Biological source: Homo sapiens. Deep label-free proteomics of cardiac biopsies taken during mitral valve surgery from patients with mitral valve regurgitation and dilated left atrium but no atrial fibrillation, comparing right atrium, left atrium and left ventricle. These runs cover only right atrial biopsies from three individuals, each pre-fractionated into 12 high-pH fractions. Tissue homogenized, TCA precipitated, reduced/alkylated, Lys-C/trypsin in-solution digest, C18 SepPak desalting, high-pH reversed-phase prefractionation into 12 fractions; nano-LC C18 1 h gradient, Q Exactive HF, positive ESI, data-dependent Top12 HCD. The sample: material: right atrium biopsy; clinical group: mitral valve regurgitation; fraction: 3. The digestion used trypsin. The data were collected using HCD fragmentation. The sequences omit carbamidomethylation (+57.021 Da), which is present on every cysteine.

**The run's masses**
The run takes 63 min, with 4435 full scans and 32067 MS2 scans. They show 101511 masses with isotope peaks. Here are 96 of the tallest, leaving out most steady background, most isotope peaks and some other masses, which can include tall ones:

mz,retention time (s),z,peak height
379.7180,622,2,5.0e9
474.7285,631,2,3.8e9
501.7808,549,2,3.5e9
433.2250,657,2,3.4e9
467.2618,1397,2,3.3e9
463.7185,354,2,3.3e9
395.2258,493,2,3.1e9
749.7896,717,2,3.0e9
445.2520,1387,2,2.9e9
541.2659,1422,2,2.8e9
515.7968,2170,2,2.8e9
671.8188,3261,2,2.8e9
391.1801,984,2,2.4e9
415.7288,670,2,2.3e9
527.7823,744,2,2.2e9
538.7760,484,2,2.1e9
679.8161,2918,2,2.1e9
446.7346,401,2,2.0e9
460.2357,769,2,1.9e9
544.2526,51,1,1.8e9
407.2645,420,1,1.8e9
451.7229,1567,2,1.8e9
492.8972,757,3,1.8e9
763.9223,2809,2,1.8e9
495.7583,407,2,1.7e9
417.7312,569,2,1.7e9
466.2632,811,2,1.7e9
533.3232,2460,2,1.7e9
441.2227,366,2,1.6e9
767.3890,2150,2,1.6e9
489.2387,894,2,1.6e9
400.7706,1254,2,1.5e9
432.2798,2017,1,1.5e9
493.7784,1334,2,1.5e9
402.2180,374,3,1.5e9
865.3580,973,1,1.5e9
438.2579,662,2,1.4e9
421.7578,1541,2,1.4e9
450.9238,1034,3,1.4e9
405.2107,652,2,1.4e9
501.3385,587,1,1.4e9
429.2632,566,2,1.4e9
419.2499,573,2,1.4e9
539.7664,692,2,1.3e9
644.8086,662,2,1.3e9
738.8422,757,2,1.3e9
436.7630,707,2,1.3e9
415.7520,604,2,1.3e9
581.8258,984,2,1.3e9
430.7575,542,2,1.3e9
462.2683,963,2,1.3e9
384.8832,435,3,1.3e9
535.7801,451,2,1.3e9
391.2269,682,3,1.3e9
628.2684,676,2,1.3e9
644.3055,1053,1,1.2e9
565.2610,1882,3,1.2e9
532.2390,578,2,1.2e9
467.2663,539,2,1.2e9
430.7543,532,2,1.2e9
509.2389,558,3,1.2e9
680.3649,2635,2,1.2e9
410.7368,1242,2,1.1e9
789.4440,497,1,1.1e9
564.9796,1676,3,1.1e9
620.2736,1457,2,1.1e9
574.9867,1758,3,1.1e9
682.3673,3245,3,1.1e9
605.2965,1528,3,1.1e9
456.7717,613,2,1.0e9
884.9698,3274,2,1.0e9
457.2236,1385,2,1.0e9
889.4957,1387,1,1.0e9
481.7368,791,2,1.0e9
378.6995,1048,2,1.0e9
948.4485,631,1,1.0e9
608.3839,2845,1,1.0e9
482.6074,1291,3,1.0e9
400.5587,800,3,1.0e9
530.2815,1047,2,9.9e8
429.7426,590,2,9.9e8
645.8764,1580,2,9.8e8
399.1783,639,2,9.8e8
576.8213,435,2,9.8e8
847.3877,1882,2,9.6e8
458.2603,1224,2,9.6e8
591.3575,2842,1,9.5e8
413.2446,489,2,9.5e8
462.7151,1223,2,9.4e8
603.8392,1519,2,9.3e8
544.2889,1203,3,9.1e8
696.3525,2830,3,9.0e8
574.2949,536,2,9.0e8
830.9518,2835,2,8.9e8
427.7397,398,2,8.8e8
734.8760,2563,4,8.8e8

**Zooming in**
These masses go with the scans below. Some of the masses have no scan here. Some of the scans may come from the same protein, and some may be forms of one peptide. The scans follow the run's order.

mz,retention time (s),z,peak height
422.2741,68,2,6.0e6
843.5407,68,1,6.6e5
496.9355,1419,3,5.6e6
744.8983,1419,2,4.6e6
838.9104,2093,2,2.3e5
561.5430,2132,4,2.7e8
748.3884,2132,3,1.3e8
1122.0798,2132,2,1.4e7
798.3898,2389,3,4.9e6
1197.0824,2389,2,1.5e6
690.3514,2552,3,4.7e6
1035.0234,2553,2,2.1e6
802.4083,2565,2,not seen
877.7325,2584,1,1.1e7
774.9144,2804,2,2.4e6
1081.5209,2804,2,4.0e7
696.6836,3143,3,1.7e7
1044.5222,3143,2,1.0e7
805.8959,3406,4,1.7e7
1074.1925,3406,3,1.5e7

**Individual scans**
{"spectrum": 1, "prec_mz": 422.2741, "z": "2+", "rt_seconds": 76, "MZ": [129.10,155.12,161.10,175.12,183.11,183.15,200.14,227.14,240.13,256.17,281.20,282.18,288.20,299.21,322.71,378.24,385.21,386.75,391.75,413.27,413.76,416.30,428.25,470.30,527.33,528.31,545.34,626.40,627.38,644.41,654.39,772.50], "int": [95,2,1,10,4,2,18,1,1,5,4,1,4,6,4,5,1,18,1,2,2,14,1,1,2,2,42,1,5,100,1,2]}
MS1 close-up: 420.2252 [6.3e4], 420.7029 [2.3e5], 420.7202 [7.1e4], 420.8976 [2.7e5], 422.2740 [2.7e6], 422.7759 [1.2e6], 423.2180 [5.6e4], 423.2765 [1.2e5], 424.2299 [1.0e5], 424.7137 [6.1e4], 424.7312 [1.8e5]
Peptide call: AKVEKLR - firm
Source protein: Myosin-6 (MYH6, P13533) (or a close relative)
Fragment ions: 175.12: y1, 183.11: b2-NH3, 200.14: b2, 281.20: b3-H2O, 282.18: b3-NH3, 288.20: y2, 299.21: b3, 322.71: y5(2+), 378.24: y6-NH3(2+), 386.75: y6(2+), 413.27: p-H2O(2+), 413.76: p-NH3(2+), 416.30: y3, 428.25: b4, 470.30: int VEKL, 527.33: y4-H2O, 528.31: y4-NH3, 545.34: y4, 626.40: y5-H2O, 627.38: y5-NH3, 644.41: y5, 772.50: y6

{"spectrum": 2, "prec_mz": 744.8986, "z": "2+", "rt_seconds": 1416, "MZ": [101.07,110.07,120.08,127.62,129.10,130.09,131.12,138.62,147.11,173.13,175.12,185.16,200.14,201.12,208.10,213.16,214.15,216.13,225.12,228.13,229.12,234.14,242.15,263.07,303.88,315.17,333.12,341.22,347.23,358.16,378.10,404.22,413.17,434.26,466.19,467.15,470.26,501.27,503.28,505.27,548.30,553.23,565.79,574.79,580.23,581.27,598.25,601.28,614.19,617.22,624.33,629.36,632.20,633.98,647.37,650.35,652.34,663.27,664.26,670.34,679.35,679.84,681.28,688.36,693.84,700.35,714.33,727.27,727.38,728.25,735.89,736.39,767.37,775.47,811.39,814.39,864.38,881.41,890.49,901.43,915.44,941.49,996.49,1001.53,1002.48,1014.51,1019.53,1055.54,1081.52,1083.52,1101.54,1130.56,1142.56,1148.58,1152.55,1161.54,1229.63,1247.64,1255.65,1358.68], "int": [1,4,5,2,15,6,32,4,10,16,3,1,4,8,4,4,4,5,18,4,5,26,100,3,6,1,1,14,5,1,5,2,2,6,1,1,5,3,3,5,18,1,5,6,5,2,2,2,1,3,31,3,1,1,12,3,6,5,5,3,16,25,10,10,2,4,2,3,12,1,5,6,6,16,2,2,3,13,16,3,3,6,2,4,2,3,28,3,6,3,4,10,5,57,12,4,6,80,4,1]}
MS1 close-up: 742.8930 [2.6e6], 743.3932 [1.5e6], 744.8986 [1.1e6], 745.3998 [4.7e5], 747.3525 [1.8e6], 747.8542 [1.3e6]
Peptide call: LQVEEDKVNSLSK - firm
Source protein: Myosin-6 (MYH6, P13533)
Fragment ions: 101.07: Imm-Q, 129.10: y1-H2O, 130.09: y1-NH3, 147.11: y1, 173.13: int SL-CO, 200.14: int QV-CO, 201.12: int SL, 214.15: a2, 216.13: y2-H2O, 225.12: b2-NH3, 228.13: int QV, 229.12: int VE, 234.14: y2, 242.15: b2, 315.17: int NSL, 341.22: b3, 347.23: y3, 358.16: int VEE, 434.26: y4, 470.26: b4, 501.27: y9-H2O(2+), 548.30: y5, 565.79: y10-H2O(2+), 574.79: y10(2+), 624.33: y11(2+), 629.36: y6-H2O, 647.37: y6, 679.35: y12-H2O(2+), 679.84: y12-NH3(2+), 688.36: y12(2+), 714.33: b6, 735.89: p-H2O(2+), 736.39: p-NH3(2+), 775.47: y7, 890.49: y8, 941.49: b8, 1001.53: y9-H2O, 1019.53: y9, 1055.54: b9, 1130.56: y10-H2O, 1142.56: b10, 1148.58: y10, 1229.63: y11-H2O, 1247.64: y11, 1255.65: b11, 1358.68: y12-NH3

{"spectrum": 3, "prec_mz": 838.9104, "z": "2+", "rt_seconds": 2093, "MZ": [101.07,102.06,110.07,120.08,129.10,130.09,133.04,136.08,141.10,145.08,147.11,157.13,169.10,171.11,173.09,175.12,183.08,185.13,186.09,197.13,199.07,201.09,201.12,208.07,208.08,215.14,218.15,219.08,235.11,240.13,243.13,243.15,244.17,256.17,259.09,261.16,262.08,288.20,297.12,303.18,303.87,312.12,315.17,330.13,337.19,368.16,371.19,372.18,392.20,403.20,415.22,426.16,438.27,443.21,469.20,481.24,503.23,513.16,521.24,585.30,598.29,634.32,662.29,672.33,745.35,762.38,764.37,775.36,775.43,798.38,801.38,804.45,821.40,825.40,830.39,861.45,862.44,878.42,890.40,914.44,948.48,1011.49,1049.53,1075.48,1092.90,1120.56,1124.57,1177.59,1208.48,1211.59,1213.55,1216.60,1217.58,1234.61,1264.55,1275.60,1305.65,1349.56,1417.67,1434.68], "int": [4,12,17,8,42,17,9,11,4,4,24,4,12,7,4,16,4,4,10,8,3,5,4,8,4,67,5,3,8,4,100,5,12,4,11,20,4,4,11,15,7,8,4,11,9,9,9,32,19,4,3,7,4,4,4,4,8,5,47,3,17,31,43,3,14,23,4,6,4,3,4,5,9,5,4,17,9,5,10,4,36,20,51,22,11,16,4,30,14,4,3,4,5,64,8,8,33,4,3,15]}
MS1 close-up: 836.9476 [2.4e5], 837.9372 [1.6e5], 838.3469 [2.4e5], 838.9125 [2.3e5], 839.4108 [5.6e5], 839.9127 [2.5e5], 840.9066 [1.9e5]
Peptide call: LEEAGGATSVQIEMNK - firm
Source protein: Myosin-6 (MYH6, P13533) (or a close relative)
Fragment ions: 101.07: Imm-Q, 102.06: Imm-E, 129.10: y1-H2O, 130.09: y1-NH3, 147.11: y1, 173.09: int AT, 183.08: int EA-H2O, 186.09: int AGG, 201.09: int EA, 215.14: a2, 243.13: b2, 259.09: int EE, 261.16: y2, 312.12: int EEA-H2O, 315.17: int SVQ, 330.13: int EEA, 371.19: int QIE, 372.18: b3, 392.20: y3, 415.22: a4, 443.21: b4, 503.23: y4-H2O, 521.24: y4, 634.32: y5, 745.35: y6-NH3, 762.38: y6, 830.39: p-NH3(2+), 861.45: y7, 948.48: y8, 1049.53: y9, 1120.56: y10, 1177.59: y11, 1216.60: y12-H2O, 1217.58: y12-NH3, 1234.61: y12, 1305.65: y13, 1417.67: y14-NH3, 1434.68: y14

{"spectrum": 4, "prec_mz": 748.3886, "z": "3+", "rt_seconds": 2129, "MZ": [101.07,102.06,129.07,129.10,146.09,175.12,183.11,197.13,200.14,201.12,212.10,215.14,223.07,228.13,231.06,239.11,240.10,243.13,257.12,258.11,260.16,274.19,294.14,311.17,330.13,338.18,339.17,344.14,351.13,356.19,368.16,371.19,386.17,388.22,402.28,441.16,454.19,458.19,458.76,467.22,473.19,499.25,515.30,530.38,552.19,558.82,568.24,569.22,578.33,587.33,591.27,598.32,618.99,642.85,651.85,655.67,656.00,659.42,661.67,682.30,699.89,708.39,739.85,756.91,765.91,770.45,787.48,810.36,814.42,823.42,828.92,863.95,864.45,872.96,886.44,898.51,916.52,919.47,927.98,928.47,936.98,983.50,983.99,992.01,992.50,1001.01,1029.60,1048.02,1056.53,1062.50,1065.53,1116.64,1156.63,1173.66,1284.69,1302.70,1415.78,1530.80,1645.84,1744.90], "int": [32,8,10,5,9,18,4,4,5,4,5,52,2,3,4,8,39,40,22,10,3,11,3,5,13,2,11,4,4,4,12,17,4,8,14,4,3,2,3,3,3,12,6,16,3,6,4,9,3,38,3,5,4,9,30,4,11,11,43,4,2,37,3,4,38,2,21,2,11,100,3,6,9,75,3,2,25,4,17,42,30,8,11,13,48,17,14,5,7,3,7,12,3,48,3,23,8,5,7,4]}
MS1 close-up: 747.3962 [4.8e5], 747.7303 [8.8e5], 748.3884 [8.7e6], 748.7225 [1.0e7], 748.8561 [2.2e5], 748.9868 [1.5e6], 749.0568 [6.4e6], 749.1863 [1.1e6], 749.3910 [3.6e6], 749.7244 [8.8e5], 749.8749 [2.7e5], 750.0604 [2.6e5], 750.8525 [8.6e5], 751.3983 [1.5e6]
Peptide call: LEQQVDDLEGSLEQEKKVR - firm
Source protein: Myosin-6 (MYH6, P13533) (or a close relative)
Fragment ions: 101.07: Imm-Q, 102.06: Imm-E, 175.12: y1, 183.11: int SL-H2O, 200.14: int QV-CO, 201.12: int SL, 215.14: a2, 228.13: int QV, 231.06: int DD, 240.10: int EQ-H2O, 243.13: b2, 257.12: int QQ, 258.11: int EQ, 274.19: y2, 330.13: int VDD, 344.14: int DDL, 356.19: int QQV, 368.16: int EQQ-H2O, 371.19: b3, 386.17: int EQQ, 402.28: y3, 458.19: int QVDD, 458.76: y7(2+), 473.19: int DDLE, 499.25: b4, 515.30: y8(2+), 530.38: y4, 558.82: y9(2+), 578.33: y10-H2O(2+), 587.33: y10(2+), 598.32: b5, 642.85: y11-H2O(2+), 651.85: y11(2+), 659.42: y5, 699.89: y12-NH3(2+), 708.39: y12(2+), 756.91: y13-H2O(2+), 765.91: y13(2+), 770.45: y6-NH3, 787.48: y6, 810.36: b7-H2O, 814.42: y14-H2O(2+), 823.42: y14(2+), 863.95: y15-H2O(2+), 864.45: y15-NH3(2+), 872.96: y15(2+), 898.51: y7-H2O, 916.52: y7, 927.98: y16-H2O(2+), 928.47: y16-NH3(2+), 936.98: y16(2+), 992.01: y17-H2O(2+), 992.50: y17-NH3(2+), 1001.01: y17(2+), 1029.60: y8, 1056.53: y18-H2O(2+), 1065.53: y18(2+), 1116.64: y9, 1156.63: y10-NH3, 1173.66: y10, 1284.69: y11-H2O, 1302.70: y11, 1415.78: y12, 1530.80: y13, 1645.84: y14, 1744.90: y15

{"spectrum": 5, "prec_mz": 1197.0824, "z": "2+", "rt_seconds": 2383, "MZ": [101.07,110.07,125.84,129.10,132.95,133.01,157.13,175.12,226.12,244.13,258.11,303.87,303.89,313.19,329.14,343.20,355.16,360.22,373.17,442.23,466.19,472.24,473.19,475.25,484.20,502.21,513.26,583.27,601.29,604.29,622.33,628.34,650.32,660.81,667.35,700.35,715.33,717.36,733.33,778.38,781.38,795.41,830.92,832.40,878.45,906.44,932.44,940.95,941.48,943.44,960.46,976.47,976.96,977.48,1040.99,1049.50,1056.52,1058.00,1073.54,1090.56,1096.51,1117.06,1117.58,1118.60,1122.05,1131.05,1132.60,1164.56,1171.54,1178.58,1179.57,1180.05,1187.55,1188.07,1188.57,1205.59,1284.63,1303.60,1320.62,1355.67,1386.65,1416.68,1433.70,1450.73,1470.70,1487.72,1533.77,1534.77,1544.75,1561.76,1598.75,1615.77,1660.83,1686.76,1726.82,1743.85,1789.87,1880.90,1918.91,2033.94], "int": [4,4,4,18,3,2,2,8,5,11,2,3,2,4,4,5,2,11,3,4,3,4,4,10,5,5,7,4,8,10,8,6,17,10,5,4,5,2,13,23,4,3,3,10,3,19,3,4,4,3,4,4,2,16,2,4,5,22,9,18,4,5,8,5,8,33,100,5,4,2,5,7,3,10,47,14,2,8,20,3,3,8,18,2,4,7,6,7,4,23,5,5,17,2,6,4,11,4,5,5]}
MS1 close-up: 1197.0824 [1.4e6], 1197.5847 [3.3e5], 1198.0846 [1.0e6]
Peptide call: ALQEAHQQALDDLQVEEDKVN - firm
Source protein: Myosin-6 (MYH6, P13533)
Fragment ions: 101.07: Imm-Q, 110.07: Imm-H, 157.13: a2, 244.13: int DK, 258.11: int QE, 313.19: b3, 329.14: int QEA, 343.20: y3-NH3, 355.16: int EDK-H2O, 360.22: y3, 373.17: int EDK, 442.23: b4, 472.24: int EDKV, 473.19: int VEED, 475.25: y4, 502.21: int EEDK, 513.26: b5, 604.29: y5, 622.33: a6, 650.32: b6, 660.81: b12(2+), 715.33: y6-H2O, 717.36: b13(2+), 733.33: y6, 778.38: b7, 781.38: b14(2+), 830.92: b15(2+), 832.40: y7, 878.45: a8, 906.44: b8, 932.44: y16-NH3(2+), 940.95: y16(2+), 943.44: y8-NH3, 960.46: y8, 976.47: y17(2+), 977.48: b9, 1040.99: y18(2+), 1056.52: y9-NH3, 1073.54: y9, 1090.56: b10, 1096.51: y19-NH3(2+), 1122.05: b20-H2O(2+), 1131.05: b20(2+), 1171.54: y10-NH3, 1188.07: p-H2O(2+), 1188.57: y10, 1205.59: b11, 1303.60: y11, 1320.62: b12, 1416.68: y12, 1433.70: b13, 1470.70: y13-NH3, 1487.72: y13, 1533.77: a14, 1534.77: a14+i, 1561.76: b14, 1598.75: y14-NH3, 1615.77: y14, 1660.83: b15, 1726.82: y15-NH3, 1743.85: y15, 1789.87: b16, 1880.90: y16, 1918.91: b17, 2033.94: b18

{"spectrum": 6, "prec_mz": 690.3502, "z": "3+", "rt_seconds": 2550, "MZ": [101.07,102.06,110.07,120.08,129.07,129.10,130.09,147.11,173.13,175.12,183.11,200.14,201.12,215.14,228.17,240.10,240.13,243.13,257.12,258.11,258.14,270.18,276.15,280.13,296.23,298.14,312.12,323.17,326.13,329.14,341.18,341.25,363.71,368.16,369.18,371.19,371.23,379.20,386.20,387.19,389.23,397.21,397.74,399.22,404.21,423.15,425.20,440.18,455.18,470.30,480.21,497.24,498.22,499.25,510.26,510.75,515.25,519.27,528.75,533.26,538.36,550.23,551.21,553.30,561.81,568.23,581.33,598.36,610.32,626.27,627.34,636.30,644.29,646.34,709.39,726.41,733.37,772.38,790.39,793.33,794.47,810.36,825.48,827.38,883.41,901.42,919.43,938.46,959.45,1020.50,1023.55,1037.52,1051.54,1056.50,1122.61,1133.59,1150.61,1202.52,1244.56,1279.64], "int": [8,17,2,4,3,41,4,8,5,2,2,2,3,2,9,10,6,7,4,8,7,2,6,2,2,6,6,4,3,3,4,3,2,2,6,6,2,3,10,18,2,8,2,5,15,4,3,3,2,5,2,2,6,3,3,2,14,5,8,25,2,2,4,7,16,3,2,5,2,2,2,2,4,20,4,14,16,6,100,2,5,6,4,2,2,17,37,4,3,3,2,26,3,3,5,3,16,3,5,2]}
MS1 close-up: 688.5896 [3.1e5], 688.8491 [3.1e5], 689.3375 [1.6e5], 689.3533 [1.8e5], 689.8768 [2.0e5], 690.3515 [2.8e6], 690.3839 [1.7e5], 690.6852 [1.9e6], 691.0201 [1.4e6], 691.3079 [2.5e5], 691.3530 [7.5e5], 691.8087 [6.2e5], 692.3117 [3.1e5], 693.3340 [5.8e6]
Peptide call: VKLEQQVD(-h2o)DLEGSLEQEK - tentative; or VKLEQQVDD(-h2o)LEGSLEQEK - tentative
Localization is not certain.
Source protein: Myosin-6 (MYH6, P13533) (or a close relative)
Fragment ions for the first candidate: 101.07: Imm-Q, 102.06: Imm-E, 129.10: y1-H2O, 130.09: y1-NH3, 147.11: y1, 173.13: int SL-CO, 183.11: int SL-H2O, 201.12: int SL, 215.14: int LE-CO, 228.17: b2, 240.10: int EQ-H2O, 243.13: int LE, 257.12: int QQ, 258.11: int EQ, 258.14: y2-H2O, 276.15: y2, 312.12: int VD(-h2o)D, 326.13: int D(-h2o)DL, 341.25: b3, 363.71: b6(2+), 371.19: int LEQ, 371.23: int KLE, 386.20: y3-H2O, 387.19: y3-NH3, 404.21: y3, 425.20: int VD(-h2o)DL, 440.18: int QVD(-h2o)D, 455.18: int D(-h2o)DLE, 470.30: b4, 499.25: int LEQQ, 510.26: b9-H2O(2+), 510.75: b9-NH3(2+), 515.25: y4-H2O, 519.27: b9(2+), 533.26: y4, 581.33: b5-NH3, 598.36: b5, 646.34: y5, 709.39: b6-NH3, 726.41: b6, 733.37: y6, 772.38: y7-H2O, 790.39: y7, 825.48: b7, 901.42: y8-H2O, 919.43: y8, 1020.50: b9-NH3, 1037.52: b9, 1122.61: a10, 1133.59: b10-NH3, 1150.61: b10, 1244.56: y11, 1279.64: b11

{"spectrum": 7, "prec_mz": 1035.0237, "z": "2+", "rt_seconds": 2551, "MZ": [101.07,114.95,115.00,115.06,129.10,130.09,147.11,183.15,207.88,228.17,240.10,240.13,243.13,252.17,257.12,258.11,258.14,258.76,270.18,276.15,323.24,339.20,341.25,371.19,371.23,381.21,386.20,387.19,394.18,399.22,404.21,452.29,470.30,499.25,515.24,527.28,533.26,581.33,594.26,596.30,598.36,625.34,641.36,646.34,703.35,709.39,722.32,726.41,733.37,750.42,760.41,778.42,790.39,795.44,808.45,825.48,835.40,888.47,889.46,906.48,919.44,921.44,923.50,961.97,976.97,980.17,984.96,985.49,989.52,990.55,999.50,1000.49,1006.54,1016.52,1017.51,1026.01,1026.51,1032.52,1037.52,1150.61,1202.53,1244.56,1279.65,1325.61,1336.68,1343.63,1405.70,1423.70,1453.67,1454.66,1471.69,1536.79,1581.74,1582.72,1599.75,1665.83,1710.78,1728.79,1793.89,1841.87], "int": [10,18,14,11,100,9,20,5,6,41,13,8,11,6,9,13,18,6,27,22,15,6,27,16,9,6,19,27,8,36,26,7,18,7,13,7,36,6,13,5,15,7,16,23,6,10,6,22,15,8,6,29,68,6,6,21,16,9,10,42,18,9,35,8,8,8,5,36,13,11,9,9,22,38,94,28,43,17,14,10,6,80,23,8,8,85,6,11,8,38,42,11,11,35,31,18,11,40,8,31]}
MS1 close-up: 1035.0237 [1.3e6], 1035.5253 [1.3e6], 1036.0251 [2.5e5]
Peptide call: VKLEQQVD(-h2o)DLEGSLEQEK - tentative; or VKLEQQVDD(-h2o)LEGSLEQEK - tentative
Localization is not certain.
Source protein: Myosin-6 (MYH6, P13533) (or a close relative)
Fragment ions for the first candidate: 101.07: Imm-Q, 129.10: y1-H2O, 130.09: y1-NH3, 147.11: y1, 228.17: b2, 240.10: int EQ-H2O, 243.13: int LE, 257.12: int QQ, 258.11: int EQ, 258.14: y2-H2O, 276.15: y2, 323.24: b3-H2O, 341.25: b3, 371.19: int LEQ, 371.23: int KLE, 386.20: y3-H2O, 387.19: y3-NH3, 404.21: y3, 452.29: b4-H2O, 470.30: b4, 499.25: int LEQQ, 515.24: y4-H2O, 533.26: y4, 581.33: b5-NH3, 598.36: b5, 646.34: y5, 703.35: b13-H2O(2+), 709.39: b6-NH3, 726.41: b6, 733.37: y6, 790.39: y7, 808.45: b7-NH3, 825.48: b7, 919.44: y8, 921.44: y16(2+), 961.97: b17(2+), 976.97: y17-NH3(2+), 985.49: y17(2+), 1026.01: p-H2O(2+), 1026.51: p-NH3(2+), 1032.52: y9, 1037.52: b9, 1150.61: b10, 1244.56: y11, 1279.65: b11, 1325.61: y12-H2O, 1336.68: b12, 1343.63: y12, 1405.70: b13-H2O, 1423.70: b13, 1453.67: y13-H2O, 1454.66: y13-NH3, 1471.69: y13, 1536.79: b14, 1581.74: y14-H2O, 1582.72: y14-NH3, 1599.75: y14, 1665.83: b15, 1710.78: y15-H2O, 1728.79: y15, 1793.89: b16, 1841.87: y16

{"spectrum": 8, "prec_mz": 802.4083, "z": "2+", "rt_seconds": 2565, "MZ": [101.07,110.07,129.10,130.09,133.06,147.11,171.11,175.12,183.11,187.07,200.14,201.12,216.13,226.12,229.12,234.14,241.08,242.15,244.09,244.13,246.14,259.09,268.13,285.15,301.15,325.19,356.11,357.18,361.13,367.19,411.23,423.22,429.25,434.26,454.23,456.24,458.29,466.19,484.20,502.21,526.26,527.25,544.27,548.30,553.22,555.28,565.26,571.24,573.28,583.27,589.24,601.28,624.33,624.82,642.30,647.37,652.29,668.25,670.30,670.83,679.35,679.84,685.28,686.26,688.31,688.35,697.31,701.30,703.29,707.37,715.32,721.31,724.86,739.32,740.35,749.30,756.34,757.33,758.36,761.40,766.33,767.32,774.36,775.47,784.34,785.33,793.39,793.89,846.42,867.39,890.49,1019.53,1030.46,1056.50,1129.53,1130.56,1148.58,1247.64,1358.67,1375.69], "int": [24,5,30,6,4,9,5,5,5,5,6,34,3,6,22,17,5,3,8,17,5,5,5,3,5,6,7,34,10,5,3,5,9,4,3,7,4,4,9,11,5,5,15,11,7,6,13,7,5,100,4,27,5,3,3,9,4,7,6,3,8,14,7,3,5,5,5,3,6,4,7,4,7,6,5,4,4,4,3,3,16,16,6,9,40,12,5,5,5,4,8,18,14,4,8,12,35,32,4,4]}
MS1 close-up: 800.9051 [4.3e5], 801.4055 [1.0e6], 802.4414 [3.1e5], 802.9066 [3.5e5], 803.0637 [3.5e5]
Against scan 2, this peptide measures about 115.02 Da heavier. The peaks in common include that scan's y6, y7, y8, y9, y10, y11, y11(2+) and y12(2+). Moved by the same mass: that scan's b2 to 357.18 (b3 here), b3 to 456.24 (b4 here).
Peptide call: DLQVEEDKVNSLSK - firm
Source protein: Myosin-6 (MYH6, P13533)
Fragment ions: 101.07: Imm-Q, 129.10: y1-H2O, 130.09: y1-NH3, 147.11: y1, 201.12: a2, 216.13: y2-H2O, 229.12: b2, 234.14: y2, 301.15: int VNS, 357.18: b3, 429.25: int KVNS, 434.26: y4, 456.24: b4, 502.21: int EEDK, 548.30: y5, 624.33: y11(2+), 647.37: y6, 679.35: y12-H2O(2+), 679.84: y12-NH3(2+), 688.35: y12(2+), 697.31: b6-NH3, 775.47: y7, 793.89: p-NH3(2+), 890.49: y8, 1019.53: y9, 1130.56: y10-H2O, 1148.58: y10, 1247.64: y11, 1358.67: y12-NH3

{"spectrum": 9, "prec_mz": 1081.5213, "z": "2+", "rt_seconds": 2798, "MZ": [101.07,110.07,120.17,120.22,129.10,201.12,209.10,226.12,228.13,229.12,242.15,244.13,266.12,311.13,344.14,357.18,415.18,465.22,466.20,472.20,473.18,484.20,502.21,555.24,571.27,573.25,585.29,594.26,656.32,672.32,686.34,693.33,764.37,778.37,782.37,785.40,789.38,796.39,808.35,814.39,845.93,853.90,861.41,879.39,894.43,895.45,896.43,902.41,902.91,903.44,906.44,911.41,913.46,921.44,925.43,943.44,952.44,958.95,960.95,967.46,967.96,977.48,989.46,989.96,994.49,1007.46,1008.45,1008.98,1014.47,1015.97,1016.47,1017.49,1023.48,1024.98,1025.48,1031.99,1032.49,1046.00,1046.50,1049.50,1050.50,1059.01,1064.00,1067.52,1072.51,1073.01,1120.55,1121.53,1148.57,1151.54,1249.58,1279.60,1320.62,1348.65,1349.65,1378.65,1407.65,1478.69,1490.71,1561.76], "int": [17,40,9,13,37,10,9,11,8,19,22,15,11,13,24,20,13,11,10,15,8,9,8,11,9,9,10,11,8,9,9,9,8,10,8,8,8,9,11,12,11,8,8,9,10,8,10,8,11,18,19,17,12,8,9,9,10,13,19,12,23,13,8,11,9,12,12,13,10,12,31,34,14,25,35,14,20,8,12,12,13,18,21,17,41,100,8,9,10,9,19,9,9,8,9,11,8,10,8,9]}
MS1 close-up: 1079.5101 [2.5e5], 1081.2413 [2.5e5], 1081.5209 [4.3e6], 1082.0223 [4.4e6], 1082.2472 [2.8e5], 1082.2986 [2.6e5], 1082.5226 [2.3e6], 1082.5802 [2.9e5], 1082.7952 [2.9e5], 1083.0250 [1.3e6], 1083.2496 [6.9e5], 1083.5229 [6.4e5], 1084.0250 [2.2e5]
Peptide call: unidentified

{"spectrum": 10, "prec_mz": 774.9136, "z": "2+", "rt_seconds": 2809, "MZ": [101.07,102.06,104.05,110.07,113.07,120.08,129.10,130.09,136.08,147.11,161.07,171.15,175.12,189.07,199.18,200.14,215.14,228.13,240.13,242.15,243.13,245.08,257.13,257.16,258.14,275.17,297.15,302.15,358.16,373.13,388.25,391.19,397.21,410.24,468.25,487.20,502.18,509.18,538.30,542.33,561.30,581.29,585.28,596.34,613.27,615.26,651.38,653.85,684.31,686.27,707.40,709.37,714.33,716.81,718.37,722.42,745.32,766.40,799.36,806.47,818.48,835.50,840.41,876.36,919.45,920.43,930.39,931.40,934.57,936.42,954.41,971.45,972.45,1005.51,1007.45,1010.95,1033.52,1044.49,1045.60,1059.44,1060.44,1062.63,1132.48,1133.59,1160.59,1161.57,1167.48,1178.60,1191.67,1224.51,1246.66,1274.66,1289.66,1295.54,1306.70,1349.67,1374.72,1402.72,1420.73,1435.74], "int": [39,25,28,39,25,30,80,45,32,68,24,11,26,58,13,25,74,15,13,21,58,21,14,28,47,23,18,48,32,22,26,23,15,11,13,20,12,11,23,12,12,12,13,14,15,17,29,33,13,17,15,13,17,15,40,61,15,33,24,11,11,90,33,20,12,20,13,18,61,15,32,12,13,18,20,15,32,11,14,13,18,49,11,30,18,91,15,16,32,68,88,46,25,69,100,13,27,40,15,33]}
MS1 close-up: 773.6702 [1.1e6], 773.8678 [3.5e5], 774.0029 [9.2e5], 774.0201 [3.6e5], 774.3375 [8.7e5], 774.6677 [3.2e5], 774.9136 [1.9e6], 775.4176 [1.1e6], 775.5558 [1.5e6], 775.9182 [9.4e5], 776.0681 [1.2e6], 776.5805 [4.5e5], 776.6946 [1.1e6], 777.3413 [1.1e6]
Peptide call: unknown

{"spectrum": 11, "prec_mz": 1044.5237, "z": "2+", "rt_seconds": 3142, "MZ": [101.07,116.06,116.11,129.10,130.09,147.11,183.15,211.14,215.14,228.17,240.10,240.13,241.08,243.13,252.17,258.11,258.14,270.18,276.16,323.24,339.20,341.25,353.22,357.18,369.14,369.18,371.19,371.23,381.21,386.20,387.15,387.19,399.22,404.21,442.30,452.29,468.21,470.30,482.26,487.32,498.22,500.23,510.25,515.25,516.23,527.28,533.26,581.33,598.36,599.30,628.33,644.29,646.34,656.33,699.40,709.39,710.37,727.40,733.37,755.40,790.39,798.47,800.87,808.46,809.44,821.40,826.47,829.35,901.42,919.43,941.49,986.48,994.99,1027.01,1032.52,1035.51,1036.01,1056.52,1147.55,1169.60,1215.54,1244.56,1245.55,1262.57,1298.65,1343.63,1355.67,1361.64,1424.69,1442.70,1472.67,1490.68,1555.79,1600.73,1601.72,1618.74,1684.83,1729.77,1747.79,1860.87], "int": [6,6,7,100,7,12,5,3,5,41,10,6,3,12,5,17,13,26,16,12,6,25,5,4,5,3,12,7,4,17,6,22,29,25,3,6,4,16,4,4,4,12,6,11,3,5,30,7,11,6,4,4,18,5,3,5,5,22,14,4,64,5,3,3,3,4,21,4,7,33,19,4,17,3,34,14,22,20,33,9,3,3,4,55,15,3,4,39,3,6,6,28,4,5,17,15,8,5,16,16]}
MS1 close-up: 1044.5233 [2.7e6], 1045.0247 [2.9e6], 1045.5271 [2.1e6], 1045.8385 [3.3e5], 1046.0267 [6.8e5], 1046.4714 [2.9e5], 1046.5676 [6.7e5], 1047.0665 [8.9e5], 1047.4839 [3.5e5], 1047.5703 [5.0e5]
Peptide call: VKLEQQ(deam)VDDLEGSLEQEK - firm
Source protein: Myosin-6 (MYH6, P13533) (or a close relative)
Fragment ions: 101.07: Imm-Q, 129.10: y1-H2O, 130.09: y1-NH3, 147.11: y1, 211.14: b2-NH3, 215.14: int LE-CO, 228.17: b2, 240.10: int EQ-H2O, 243.13: int LE, 258.11: int EQ, 258.14: y2-H2O, 276.16: y2, 323.24: b3-H2O, 341.25: b3, 353.22: int KLE-H2O, 357.18: int QQ(deam)V, 369.14: int EQQ(deam)-H2O, 371.19: int LEQ, 371.23: int KLE, 386.20: y3-H2O, 387.15: int EQQ(deam), 387.19: y3-NH3, 404.21: y3, 442.30: a4, 452.29: b4-H2O, 470.30: b4, 500.23: int LEQQ(deam), 515.25: y4-H2O, 516.23: y4-NH3, 533.26: y4, 581.33: b5-NH3, 598.36: b5, 628.33: y5-H2O, 646.34: y5, 699.40: a6, 709.39: b6-H2O, 710.37: b6-NH3, 727.40: b6, 733.37: y6, 790.39: y7, 798.47: a7, 800.87: y14-H2O(2+), 808.46: b7-H2O, 809.44: b7-NH3, 826.47: b7, 901.42: y8-H2O, 919.43: y8, 941.49: b8, 986.48: y17-NH3(2+), 994.99: y17(2+), 1032.52: y9, 1035.51: p-H2O(2+), 1036.01: p-NH3(2+), 1056.52: b9, 1147.55: y10, 1169.60: b10, 1244.56: y11-H2O, 1245.55: y11-NH3, 1262.57: y11, 1298.65: b11, 1343.63: y12-H2O, 1355.67: b12, 1361.64: y12, 1424.69: b13-H2O, 1442.70: b13, 1472.67: y13-H2O, 1490.68: y13, 1555.79: b14, 1600.73: y14-H2O, 1601.72: y14-NH3, 1618.74: y14, 1684.83: b15, 1729.77: y15-H2O, 1747.79: y15, 1860.87: y16

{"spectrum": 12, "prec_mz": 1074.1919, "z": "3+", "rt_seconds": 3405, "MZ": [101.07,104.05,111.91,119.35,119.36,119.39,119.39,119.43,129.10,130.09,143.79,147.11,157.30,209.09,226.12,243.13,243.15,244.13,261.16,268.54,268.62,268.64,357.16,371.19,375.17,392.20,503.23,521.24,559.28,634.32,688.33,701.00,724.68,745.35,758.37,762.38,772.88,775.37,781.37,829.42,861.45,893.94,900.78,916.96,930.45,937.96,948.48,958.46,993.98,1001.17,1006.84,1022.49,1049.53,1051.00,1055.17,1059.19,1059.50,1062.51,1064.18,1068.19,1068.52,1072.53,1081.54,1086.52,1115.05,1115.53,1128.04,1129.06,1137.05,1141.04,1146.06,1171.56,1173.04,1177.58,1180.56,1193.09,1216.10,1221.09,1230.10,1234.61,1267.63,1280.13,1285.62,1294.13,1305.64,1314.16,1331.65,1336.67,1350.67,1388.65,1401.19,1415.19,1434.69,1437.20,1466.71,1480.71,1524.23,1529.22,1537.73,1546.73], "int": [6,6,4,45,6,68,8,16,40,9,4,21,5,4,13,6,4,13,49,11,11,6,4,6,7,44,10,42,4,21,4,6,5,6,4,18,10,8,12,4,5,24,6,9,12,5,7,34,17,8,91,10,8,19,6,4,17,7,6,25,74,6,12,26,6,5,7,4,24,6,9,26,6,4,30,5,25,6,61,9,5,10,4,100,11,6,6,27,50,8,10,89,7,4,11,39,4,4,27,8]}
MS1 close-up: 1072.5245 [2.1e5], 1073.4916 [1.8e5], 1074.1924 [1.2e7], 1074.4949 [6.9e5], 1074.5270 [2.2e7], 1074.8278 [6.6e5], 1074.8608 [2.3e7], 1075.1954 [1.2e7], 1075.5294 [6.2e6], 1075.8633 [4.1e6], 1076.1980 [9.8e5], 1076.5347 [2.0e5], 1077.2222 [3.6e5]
Relative to scan 3, the neutral mass is about 1543.75 Da heavier. Shared peaks include scan 3's y6, y7, y8, y9, y11, y12, y13 and y14.
Peptide call: SDLSRELEEISERLEEAGGATSVQIEMNK - firm
Source protein: Myosin-6 (MYH6, P13533) (or a close relative)
Fragment ions: 101.07: Imm-Q, 104.05: Imm-M, 129.10: y1-H2O, 130.09: y1-NH3, 147.11: y1, 243.13: int EL, 243.15: y2-H2O, 244.13: y2-NH3, 261.16: y2, 371.19: int QIE, 375.17: y3-NH3, 392.20: y3, 503.23: y4-H2O, 521.24: y4, 559.28: b5, 634.32: y5, 688.33: b6, 745.35: y6-NH3, 762.38: y6, 772.88: b13(2+), 829.42: b14(2+), 861.45: y7, 893.94: b15(2+), 916.96: y17(2+), 930.45: b8, 948.48: y8, 958.46: b16(2+), 993.98: b17(2+), 1006.84: y27(3+), 1022.49: b18(2+), 1049.53: y9, 1051.00: b19(2+), 1059.50: b9, 1068.19: p-H2O(3+), 1068.52: p-NH3(3+), 1072.53: y20-H2O(2+), 1081.54: y20(2+), 1086.52: b20(2+), 1128.04: b21-H2O(2+), 1137.05: b21(2+), 1146.06: y21(2+), 1171.56: b22-H2O(2+), 1177.58: y11, 1180.56: b22(2+), 1221.09: b23-H2O(2+), 1230.10: b23(2+), 1234.61: y12, 1285.62: b24-NH3(2+), 1294.13: b24(2+), 1305.64: y13, 1331.65: y24(2+), 1350.67: b25(2+), 1388.65: b12, 1401.19: y25-NH3(2+), 1415.19: b26(2+), 1434.69: y14, 1480.71: b27(2+), 1529.22: b28-NH3(2+), 1537.73: b28(2+)

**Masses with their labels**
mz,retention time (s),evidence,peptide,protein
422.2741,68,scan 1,AKVEKLR,MYH6 (or a close relative)
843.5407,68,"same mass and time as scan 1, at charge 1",AKVEKLR,MYH6 (or a close relative)
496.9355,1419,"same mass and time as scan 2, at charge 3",LQVEEDKVNSLSK,MYH6
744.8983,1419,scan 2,LQVEEDKVNSLSK,MYH6
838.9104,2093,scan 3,LEEAGGATSVQIEMNK,MYH6 (or a close relative)
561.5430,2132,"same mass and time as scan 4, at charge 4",LEQQVDDLEGSLEQEKKVR,MYH6 (or a close relative)
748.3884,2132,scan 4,LEQQVDDLEGSLEQEKKVR,MYH6 (or a close relative)
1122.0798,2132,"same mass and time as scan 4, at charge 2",LEQQVDDLEGSLEQEKKVR,MYH6 (or a close relative)
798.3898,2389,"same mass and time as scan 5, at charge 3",ALQEAHQQALDDLQVEEDKVN,MYH6
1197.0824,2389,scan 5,ALQEAHQQALDDLQVEEDKVN,MYH6
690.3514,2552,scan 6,VKLEQQVD(-h2o)DLEGSLEQEK (site uncertain),MYH6 (or a close relative)
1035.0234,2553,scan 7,VKLEQQVD(-h2o)DLEGSLEQEK (site uncertain),MYH6 (or a close relative)
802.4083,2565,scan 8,DLQVEEDKVNSLSK,MYH6
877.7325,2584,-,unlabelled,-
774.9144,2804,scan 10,unlabelled,-
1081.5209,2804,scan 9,unlabelled,-
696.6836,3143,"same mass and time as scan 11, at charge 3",VKLEQQ(deam)VDDLEGSLEQEK,MYH6 (or a close relative)
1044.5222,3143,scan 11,VKLEQQ(deam)VDDLEGSLEQEK,MYH6 (or a close relative)
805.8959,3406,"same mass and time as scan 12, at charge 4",SDLSRELEEISERLEEAGGATSVQIEMNK,MYH6 (or a close relative)
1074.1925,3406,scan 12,SDLSRELEEISERLEEAGGATSVQIEMNK,MYH6 (or a close relative)

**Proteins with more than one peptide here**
- Scans 1, 2, 3, 4, 5, 6, 7, 8, 11 and 12: 8 peptides of Myosin-6 (MYH6, P13533). These scans cover residues 1000-1024, 1027-1047 and 1132-1167 of its 1939 residues. 5 of the peptides could also come from a close relative.